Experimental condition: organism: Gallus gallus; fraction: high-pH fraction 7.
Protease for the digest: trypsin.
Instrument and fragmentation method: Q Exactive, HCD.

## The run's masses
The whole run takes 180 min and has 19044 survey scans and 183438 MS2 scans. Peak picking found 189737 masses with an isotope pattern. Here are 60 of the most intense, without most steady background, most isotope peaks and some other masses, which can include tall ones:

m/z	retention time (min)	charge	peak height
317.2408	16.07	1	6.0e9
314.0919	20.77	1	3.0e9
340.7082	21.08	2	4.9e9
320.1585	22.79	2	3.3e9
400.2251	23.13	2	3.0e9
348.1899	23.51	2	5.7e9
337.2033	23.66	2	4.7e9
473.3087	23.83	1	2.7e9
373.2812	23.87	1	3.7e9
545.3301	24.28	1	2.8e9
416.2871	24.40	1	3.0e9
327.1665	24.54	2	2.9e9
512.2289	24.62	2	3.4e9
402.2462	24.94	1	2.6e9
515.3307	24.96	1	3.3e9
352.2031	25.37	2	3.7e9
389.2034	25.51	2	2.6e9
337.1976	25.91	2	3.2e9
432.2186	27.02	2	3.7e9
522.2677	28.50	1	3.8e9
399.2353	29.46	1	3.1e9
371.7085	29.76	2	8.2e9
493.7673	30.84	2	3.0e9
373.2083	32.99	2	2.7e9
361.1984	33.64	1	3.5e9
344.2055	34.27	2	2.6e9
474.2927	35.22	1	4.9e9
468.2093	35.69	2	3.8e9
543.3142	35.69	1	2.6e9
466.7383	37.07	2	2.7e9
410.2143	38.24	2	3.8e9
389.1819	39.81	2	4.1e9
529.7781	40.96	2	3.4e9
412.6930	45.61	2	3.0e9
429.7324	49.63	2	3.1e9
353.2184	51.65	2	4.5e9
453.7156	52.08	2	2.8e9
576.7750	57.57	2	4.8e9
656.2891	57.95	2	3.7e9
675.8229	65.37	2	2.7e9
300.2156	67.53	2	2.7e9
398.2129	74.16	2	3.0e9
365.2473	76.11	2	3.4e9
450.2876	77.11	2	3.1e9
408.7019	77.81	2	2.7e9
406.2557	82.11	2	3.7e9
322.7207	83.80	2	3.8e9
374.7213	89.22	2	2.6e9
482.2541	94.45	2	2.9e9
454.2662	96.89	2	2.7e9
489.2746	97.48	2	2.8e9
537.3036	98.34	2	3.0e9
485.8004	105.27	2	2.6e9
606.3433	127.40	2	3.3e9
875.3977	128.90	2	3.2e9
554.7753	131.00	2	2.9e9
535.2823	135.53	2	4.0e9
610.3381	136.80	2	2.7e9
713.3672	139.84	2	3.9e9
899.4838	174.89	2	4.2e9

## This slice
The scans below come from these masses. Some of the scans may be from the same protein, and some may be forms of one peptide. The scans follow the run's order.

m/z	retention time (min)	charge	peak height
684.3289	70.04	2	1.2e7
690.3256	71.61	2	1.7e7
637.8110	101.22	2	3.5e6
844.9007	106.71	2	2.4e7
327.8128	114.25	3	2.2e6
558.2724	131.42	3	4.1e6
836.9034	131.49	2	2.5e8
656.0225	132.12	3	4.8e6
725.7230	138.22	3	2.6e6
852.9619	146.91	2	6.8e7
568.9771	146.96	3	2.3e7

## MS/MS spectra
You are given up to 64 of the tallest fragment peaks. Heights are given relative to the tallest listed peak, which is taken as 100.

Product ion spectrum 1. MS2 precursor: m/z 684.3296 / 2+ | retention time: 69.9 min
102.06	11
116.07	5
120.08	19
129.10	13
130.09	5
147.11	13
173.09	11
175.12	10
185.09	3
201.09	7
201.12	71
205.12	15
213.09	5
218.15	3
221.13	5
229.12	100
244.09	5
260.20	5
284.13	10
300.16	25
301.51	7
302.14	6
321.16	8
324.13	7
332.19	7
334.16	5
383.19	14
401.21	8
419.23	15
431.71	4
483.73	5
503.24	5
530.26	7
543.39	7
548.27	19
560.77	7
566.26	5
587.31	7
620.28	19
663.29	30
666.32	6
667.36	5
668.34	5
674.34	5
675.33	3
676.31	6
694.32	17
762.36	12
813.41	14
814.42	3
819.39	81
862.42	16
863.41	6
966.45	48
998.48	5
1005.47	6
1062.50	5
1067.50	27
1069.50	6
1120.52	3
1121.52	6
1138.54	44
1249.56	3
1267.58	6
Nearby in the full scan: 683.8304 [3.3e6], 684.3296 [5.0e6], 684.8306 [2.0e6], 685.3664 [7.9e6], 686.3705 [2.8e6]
First choice: EGHLEQPAE[+14.0157]GTSV
Estimated confidence: about even
Protein: Lysine--tRNA ligase (CHST4, A0A8V0Y121), if the peptide is right
Fragment assignments: y2 = 205.12, y7 = 674.34, b3 = 324.13, b5 = 566.26, b6 = 694.32, b8 = 862.42, b8 2+ = 431.71, b9 = 1005.47, b9 2+ = 503.24, b10 = 1062.50, b6-H2O = 676.31, a1 = 102.06, p-H2O 2+ = 675.33

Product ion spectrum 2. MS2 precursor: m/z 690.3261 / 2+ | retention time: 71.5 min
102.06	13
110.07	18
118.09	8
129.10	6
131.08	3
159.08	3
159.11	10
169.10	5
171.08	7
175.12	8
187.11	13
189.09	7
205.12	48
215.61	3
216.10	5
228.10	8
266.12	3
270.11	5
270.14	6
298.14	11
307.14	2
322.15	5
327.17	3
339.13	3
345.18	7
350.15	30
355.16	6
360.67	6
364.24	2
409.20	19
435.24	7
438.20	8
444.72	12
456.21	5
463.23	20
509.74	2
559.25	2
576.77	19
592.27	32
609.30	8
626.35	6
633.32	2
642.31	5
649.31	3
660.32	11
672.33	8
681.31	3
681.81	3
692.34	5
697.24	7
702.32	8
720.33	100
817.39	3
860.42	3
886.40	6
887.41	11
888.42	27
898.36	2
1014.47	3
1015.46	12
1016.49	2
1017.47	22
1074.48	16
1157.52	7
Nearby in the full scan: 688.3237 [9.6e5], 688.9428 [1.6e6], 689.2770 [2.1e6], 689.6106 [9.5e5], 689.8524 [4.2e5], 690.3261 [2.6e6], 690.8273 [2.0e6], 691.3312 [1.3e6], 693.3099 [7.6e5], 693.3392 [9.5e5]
First choice: [+26.0157]-EGHLEQPAEGTSV
Estimated confidence: highly likely
Protein: Lysine--tRNA ligase (CHST4, A0A8V0Y121)
Fragment assignments: y1 = 118.09, y2 = 205.12, y7 = 660.32, b3 = 350.15, b4 = 463.23, b5 = 592.27, b6 = 720.33, b6 2+ = 360.67, b7 = 817.39, b7 2+ = 409.20, b8 = 888.42, b8 2+ = 444.72, b9 = 1017.47, b10 = 1074.48, y2-H2O = 187.11, y4-H2O = 345.18, y7-H2O = 642.31, b6-H2O = 702.32, b11-H2O = 1157.52, a3 = 322.15, a4 = 435.24, a6 = 692.34, p-NH3 2+ = 681.81, int. GT-CO = 131.08, int. GT = 159.08, int. PA = 169.10, int. TS-H2O = 171.08, int. TS = 189.09, int. PAE = 298.14, int. EQP = 355.16, int. PAEGT = 456.21, immonium E = 102.06, immonium H = 110.07

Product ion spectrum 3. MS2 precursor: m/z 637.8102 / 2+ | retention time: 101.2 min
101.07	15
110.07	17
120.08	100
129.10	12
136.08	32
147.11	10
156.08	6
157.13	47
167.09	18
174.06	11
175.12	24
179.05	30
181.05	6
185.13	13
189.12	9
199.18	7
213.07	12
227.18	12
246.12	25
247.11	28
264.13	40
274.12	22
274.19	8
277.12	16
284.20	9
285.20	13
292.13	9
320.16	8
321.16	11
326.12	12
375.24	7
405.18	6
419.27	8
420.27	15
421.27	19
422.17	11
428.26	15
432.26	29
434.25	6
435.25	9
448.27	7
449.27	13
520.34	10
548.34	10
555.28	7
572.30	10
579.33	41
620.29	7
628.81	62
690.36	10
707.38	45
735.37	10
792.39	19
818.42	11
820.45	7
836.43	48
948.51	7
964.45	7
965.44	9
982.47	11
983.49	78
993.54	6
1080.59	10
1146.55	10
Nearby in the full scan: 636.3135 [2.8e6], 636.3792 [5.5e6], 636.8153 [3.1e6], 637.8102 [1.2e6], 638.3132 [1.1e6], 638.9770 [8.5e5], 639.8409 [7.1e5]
First choice: QYFEQFGTVR
Estimated confidence: almost certain
Protein: Nucleolar protein interacting with the FHA domain of MKI67 (NIFK, A0A8V0ZLX0)
Fragment assignments: y1 = 175.12, y2 = 274.19, y3 = 375.24, y4 = 432.26, y5 = 579.33, y6 = 707.38, y7 = 836.43, y8 = 983.49, y9 = 1146.55, b2 = 292.13, y6-NH3 = 690.36, y7-H2O = 818.42, b2-H2O = 274.12, b3-NH3 = 422.17, a1 = 101.07, a2 = 264.13, p-H2O 2+ = 628.81, int. FE = 277.12, int. FEQ = 405.18, immonium F = 120.08, immonium Y = 136.08

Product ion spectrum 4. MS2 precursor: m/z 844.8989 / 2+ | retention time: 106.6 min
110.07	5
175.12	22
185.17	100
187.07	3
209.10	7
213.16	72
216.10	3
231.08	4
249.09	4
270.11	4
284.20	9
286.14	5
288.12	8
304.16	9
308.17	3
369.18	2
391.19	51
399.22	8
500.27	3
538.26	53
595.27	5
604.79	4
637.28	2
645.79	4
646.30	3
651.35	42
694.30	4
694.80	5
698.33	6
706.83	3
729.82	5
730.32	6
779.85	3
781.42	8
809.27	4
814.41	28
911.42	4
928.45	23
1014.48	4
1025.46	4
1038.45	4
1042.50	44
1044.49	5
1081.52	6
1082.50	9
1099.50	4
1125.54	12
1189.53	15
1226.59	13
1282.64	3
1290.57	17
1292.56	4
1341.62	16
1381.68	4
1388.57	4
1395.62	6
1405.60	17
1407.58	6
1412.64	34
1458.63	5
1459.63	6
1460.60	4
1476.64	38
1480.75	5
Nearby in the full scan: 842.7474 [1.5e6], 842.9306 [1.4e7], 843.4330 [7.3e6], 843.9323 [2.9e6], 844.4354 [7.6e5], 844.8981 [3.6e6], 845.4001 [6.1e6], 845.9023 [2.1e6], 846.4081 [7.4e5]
First choice: IVADTM[+15.9949]NNYLFSER
Estimated confidence: almost certain
Protein: Nucleolar protein interacting with the FHA domain of MKI67 (NIFK, A0A8V0ZLX0)
Fragment assignments: y1 = 175.12, y2 = 304.16, y3 = 391.19, y4 = 538.26, y5 = 651.35, y6 = 814.41, y7 = 928.45, y8 = 1042.50, y9 = 1189.53, y9 2+ = 595.27, y10 = 1290.57, y10 2+ = 645.79, y11 = 1405.60, y12 = 1476.64, b2 = 213.16, b3 = 284.20, b4 = 399.22, b5 = 500.27, b9 = 1038.45, y7-NH3 = 911.42, y8-NH3 = 1025.46, y9-CH4SO = 1125.54, y10-CH4SO = 1226.59, y10-NH3 2+ = 637.28, y11-CH4SO = 1341.62, y11-NH3 = 1388.57, y11-H2O 2+ = 694.30, y11-NH3 2+ = 694.80, y12-CH4SO = 1412.64, y12-H2O = 1458.63, y12-NH3 = 1459.63, y12-H2O 2+ = 729.82, y12-NH3 2+ = 730.32, y13-NH3 2+ = 779.85, a2 = 185.17, int. AD = 187.07, int. TM[+15.9949]-H2O = 231.08, int. TM[+15.9949] = 249.09, int. ADT-H2O = 270.11, int. VAD = 286.14, int. ADT = 288.12

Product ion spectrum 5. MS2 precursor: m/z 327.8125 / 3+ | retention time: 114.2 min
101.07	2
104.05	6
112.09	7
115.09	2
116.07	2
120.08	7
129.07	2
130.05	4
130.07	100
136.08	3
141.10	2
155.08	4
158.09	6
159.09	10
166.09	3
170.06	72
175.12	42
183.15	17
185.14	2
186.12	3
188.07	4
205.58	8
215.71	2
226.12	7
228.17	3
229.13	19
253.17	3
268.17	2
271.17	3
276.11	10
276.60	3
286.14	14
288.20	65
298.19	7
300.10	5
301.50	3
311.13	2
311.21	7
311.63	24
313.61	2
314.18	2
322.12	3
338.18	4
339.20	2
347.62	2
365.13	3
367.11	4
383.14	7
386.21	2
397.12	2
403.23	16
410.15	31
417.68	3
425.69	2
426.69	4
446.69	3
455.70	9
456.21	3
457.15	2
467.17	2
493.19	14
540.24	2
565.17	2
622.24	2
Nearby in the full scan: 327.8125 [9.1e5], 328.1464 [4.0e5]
First choice: no reliable match

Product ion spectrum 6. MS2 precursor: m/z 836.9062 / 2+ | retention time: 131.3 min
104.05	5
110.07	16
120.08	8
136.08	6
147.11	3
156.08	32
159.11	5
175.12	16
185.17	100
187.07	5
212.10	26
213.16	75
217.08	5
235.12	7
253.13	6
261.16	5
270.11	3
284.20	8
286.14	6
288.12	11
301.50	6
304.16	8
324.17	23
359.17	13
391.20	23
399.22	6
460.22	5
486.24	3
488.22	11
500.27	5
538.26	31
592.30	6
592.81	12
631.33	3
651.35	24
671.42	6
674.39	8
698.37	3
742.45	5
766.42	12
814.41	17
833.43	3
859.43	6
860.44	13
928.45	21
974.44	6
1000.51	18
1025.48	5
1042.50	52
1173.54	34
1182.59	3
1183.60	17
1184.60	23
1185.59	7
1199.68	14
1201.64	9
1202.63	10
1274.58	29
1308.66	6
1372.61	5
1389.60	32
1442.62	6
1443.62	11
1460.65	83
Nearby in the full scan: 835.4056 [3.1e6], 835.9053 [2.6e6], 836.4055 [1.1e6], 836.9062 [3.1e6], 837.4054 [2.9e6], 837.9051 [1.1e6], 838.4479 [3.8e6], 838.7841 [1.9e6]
Compared with scan 4, the neutral mass is about 15.99 Da lighter. Recurring here: scan 4's y1, y2, y3, y4, y5, y6, y7 and y8. Moved by the same mass: that scan's y9 to 1173.54, y10 to 1274.58, y11 to 1389.60, y12 to 1460.65.
First choice: IVADTMNNYLFSER
Estimated confidence: almost certain
Protein: Nucleolar protein interacting with the FHA domain of MKI67 (NIFK, A0A8V0ZLX0)
Fragment assignments: y1 = 175.12, y2 = 304.16, y3 = 391.20, y4 = 538.26, y5 = 651.35, y6 = 814.41, y7 = 928.45, y8 = 1042.50, y9 = 1173.54, y10 = 1274.58, y11 = 1389.60, y12 = 1460.65, b2 = 213.16, b3 = 284.20, b4 = 399.22, b5 = 500.27, y8-NH3 = 1025.48, y12-H2O = 1442.62, y12-NH3 = 1443.62, a2 = 185.17, int. AD = 187.07, int. DT = 217.08, int. LF = 261.16, int. ADT-H2O = 270.11, int. VAD = 286.14, int. ADT = 288.12, immonium M = 104.05, immonium F = 120.08, immonium Y = 136.08

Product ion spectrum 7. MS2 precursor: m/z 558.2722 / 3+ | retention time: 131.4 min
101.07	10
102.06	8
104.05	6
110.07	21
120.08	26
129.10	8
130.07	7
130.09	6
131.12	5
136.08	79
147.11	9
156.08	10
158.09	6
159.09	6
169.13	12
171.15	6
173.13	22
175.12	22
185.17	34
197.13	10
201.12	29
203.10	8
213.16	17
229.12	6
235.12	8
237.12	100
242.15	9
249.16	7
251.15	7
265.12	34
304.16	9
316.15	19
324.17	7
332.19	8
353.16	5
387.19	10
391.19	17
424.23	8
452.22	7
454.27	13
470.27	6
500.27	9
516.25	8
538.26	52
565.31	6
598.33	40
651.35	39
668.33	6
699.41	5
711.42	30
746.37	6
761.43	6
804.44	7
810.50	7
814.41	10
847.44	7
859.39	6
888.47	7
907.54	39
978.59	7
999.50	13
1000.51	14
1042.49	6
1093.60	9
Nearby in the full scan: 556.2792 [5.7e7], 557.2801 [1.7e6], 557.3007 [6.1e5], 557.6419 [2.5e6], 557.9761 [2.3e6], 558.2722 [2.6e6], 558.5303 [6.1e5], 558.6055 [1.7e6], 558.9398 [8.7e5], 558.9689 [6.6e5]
Same neutral mass as scan 6, in a different charge state and at about the same time. Recurring here: scan 6's b5, y1, y2, y3, y4, y5, y6 and y8.
First choice: IVADTMNNYLFSER
Estimated confidence: almost certain
Protein: Nucleolar protein interacting with the FHA domain of MKI67 (NIFK, A0A8V0ZLX0)
Fragment assignments: y1 = 175.12, y2 = 304.16, y3 = 391.19, y4 = 538.26, y5 = 651.35, y6 = 814.41, y8 = 1042.49, b2 = 213.16, b5 = 500.27, b8 = 859.39, y1-NH3 = 158.09, a2 = 185.17, int. VADT = 387.19, immonium E = 102.06, immonium M = 104.05, immonium F = 120.08, immonium Y = 136.08

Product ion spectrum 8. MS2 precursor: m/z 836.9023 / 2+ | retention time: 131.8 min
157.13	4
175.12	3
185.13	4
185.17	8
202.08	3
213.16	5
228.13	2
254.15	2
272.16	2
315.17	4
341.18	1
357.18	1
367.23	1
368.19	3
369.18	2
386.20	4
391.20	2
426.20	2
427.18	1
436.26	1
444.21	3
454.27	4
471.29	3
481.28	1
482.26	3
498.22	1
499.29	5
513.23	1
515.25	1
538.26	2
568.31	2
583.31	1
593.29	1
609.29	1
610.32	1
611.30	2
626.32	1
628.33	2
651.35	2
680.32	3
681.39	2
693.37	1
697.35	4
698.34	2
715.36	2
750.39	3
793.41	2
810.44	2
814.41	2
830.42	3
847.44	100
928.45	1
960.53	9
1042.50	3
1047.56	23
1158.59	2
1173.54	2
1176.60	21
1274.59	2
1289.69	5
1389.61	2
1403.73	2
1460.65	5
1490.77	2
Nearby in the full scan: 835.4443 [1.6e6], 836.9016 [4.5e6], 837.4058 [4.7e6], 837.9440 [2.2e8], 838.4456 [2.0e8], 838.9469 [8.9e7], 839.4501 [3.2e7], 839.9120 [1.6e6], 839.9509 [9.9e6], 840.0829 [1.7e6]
Same neutral mass as scan 7, at another charge and at about the same time. Shared peaks include scan 7's b2, y1, y3, y4, y5, y6 and y8.
First choice: IVADTMNNYLFSER
Estimated confidence: highly likely
Protein: Nucleolar protein interacting with the FHA domain of MKI67 (NIFK, A0A8V0ZLX0)
Fragment assignments: y1 = 175.12, y3 = 391.20, y4 = 538.26, y5 = 651.35, y6 = 814.41, y7 = 928.45, y8 = 1042.50, y9 = 1173.54, y10 = 1274.59, y11 = 1389.61, y12 = 1460.65, b2 = 213.16, b5-H2O = 482.26, a2 = 185.17

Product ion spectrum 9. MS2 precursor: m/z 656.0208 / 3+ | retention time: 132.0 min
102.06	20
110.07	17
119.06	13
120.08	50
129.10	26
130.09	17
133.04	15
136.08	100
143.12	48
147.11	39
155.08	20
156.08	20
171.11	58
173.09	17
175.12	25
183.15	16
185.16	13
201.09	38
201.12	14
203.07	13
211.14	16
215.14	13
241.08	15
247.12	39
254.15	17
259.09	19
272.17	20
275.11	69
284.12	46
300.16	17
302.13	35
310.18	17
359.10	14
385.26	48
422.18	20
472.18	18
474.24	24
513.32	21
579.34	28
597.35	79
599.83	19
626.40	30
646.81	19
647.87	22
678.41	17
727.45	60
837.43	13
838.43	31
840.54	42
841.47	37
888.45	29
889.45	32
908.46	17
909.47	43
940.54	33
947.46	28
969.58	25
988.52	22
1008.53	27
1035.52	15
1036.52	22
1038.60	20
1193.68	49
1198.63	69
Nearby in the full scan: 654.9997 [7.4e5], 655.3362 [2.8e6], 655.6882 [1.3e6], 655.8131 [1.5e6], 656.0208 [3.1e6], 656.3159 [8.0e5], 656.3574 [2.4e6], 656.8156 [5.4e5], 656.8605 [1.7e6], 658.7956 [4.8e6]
First choice: VAEEELTPGVVYVGHLPR via the M+1 peak
Estimated confidence: almost certain
Protein: Nucleolar protein interacting with the FHA domain of MKI67 (NIFK, A0A8V0ZLX0)
Fragment assignments: y1 = 175.12, y2 = 272.17, y3 = 385.26, y5 = 579.34, y6 = 678.41, y7 = 841.47, y8 = 940.54, y11 = 1193.68, y11 2+ = 597.35, y12 2+ = 647.87, b2 = 171.11, b3 = 300.16, y16-NH3 2+ = 889.45, b16-H2O 2+ = 838.43, a2 = 143.12, int. PGV = 254.15, immonium E = 102.06, immonium H = 110.07, immonium Y = 136.08

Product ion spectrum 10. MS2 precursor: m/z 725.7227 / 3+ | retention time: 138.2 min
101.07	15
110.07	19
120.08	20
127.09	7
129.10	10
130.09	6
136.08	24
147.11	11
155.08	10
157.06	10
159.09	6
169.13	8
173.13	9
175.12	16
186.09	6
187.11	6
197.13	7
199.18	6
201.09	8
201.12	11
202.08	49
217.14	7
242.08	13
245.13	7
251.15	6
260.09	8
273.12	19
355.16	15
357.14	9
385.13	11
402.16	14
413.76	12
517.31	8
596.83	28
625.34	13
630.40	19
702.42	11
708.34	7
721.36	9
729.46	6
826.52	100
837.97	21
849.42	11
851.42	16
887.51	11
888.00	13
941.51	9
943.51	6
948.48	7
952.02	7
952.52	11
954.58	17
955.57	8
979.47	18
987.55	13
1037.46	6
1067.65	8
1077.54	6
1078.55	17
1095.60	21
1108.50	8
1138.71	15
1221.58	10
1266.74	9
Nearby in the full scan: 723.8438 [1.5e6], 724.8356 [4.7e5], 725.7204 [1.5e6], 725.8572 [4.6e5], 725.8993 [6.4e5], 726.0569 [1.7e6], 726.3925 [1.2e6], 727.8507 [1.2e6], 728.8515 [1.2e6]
First choice: SNAEVAEAHQALQPVLQTIR
Estimated confidence: almost certain
Protein: E3 ubiquitin-protein ligase SHPRH (SHPRH, A0A8V0XQY4)
Fragment assignments: y1 = 175.12, y4 = 517.31, y5 = 630.40, y6 = 729.46, y7 = 826.52, y7 2+ = 413.76, y8 = 954.58, y9 = 1067.65, y10 = 1138.71, y11 = 1266.74, y12 2+ = 702.42, y15 2+ = 837.97, y16 2+ = 887.51, y17 2+ = 952.02, y18 2+ = 987.55, b2 = 202.08, b3 = 273.12, b4 = 402.16, b10 = 1037.46, b11 = 1108.50, b12 = 1221.58, y17-NH3 2+ = 943.51, b4-NH3 = 385.13, int. PV-CO = 169.13, int. NA = 186.09, int. PV = 197.13, int. AE = 201.09, immonium Q = 101.07, immonium H = 110.07, y17 2+ isotope = 952.52

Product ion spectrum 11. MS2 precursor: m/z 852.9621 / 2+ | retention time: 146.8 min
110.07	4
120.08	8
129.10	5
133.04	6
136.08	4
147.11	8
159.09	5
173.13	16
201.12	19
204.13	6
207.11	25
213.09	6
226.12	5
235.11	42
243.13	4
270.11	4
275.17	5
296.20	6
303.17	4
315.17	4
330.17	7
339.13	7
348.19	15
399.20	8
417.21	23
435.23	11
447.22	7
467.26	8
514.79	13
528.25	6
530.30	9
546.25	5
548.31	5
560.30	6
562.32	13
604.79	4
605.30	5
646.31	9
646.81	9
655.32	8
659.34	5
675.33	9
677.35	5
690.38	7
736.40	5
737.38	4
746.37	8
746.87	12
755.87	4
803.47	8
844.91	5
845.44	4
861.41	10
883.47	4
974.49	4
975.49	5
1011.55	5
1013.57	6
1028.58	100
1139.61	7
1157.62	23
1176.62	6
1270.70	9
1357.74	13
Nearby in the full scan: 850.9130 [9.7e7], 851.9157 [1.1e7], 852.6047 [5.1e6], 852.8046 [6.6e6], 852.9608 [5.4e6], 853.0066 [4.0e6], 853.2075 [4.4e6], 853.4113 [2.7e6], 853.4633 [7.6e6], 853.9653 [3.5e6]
First choice: SFLSLEPQLQSTVQK
Estimated confidence: almost certain
Protein: Nucleolar protein interacting with the FHA domain of MKI67 (NIFK, A0A8V0ZLX0)
Fragment assignments: y1 = 147.11, y2 = 275.17, y5 = 562.32, y6 = 690.38, y7 = 803.47, y9 = 1028.58, y9 2+ = 514.79, y10 = 1157.62, y11 = 1270.70, y12 = 1357.74, b2 = 235.11, b3 = 348.19, b4 = 435.23, b5 = 548.31, b6 = 677.35, y1-H2O = 129.10, y9-NH3 = 1011.55, y10-H2O = 1139.61, b4-H2O = 417.21, b5-H2O = 530.30, b6-H2O = 659.34, a2 = 207.11, int. LS-CO = 173.13, int. LS = 201.12, int. PQ = 226.12, int. LE = 243.13, int. PQLQ = 467.26, immonium F = 120.08

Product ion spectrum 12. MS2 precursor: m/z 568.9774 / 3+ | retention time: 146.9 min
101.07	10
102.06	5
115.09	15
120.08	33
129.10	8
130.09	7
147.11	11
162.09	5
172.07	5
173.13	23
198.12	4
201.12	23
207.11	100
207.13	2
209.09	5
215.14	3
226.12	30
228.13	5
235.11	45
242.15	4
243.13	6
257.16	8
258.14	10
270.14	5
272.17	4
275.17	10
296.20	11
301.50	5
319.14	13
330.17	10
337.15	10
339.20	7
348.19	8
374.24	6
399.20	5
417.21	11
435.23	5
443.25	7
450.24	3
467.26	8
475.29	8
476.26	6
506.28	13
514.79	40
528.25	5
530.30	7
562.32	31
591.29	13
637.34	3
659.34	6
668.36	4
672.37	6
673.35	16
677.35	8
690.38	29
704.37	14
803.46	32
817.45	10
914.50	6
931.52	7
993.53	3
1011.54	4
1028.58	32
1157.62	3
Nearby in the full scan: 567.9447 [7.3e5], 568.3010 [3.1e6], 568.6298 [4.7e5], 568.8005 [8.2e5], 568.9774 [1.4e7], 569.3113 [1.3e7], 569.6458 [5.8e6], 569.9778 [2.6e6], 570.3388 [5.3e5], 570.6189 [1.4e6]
The same neutral mass as scan 11, in a different charge state and at about the same time. The peaks in common include that scan's y1, y2, y5, y6, y7, y9, y9 2+ and y10.
First choice: SFLSLEPQLQSTVQK
Estimated confidence: almost certain
Protein: Nucleolar protein interacting with the FHA domain of MKI67 (NIFK, A0A8V0ZLX0)
Fragment assignments: y1 = 147.11, y2 = 275.17, y3 = 374.24, y4 = 475.29, y5 = 562.32, y6 = 690.38, y7 = 803.46, y8 = 931.52, y9 = 1028.58, y9 2+ = 514.79, y10 = 1157.62, b2 = 235.11, b3 = 348.19, b4 = 435.23, b6 = 677.35, y1-H2O = 129.10, y1-NH3 = 130.09, y2-H2O = 257.16, y2-NH3 = 258.14, y6-H2O = 672.37, y6-NH3 = 673.35, y8-NH3 = 914.50, y9-NH3 = 1011.54, y9-NH3 2+ = 506.28, b4-H2O = 417.21, b5-H2O = 530.30, b6-H2O = 659.34, a2 = 207.11, int. LS-CO = 173.13, int. PQ-CO = 198.12, int. LS = 201.12, int. LE-CO = 215.14, int. PQ = 226.12, int. VQ = 228.13, int. QL = 242.15, int. LE = 243.13, int. SLE = 330.17, int. PQL = 339.20, int. LSLE = 443.25, int. PQLQ = 467.26, immonium Q = 101.07, immonium E = 102.06, immonium F = 120.08

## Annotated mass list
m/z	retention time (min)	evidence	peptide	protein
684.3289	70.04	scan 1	EGHLEQPAE[+14.0157]GTSV (only a guess)	CHST4, if the peptide is right
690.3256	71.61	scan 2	[+26.0157]-EGHLEQPAEGTSV	CHST4
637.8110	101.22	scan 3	QYFEQFGTVR	NIFK
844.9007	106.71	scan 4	IVADTM[+15.9949]NNYLFSER	NIFK
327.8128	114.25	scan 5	unassigned	-
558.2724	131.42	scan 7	IVADTMNNYLFSER	NIFK
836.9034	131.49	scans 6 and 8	IVADTMNNYLFSER	NIFK
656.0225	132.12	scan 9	VAEEELTPGVVYVGHLPR via the M+1 peak	NIFK
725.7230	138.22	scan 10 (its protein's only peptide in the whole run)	SNAEVAEAHQALQPVLQTIR	SHPRH (rests on one peptide)
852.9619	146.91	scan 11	SFLSLEPQLQSTVQK	NIFK
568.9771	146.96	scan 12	SFLSLEPQLQSTVQK	NIFK

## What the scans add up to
- Scans 3, 4, 6, 7, 8, 9, 11 and 12: 4 peptides of Nucleolar protein interacting with the FHA domain of MKI67 (NIFK, A0A8V0ZLX0). These scans cover residues 13-27, 37-54, 63-72 and 101-114 of its 267 residues.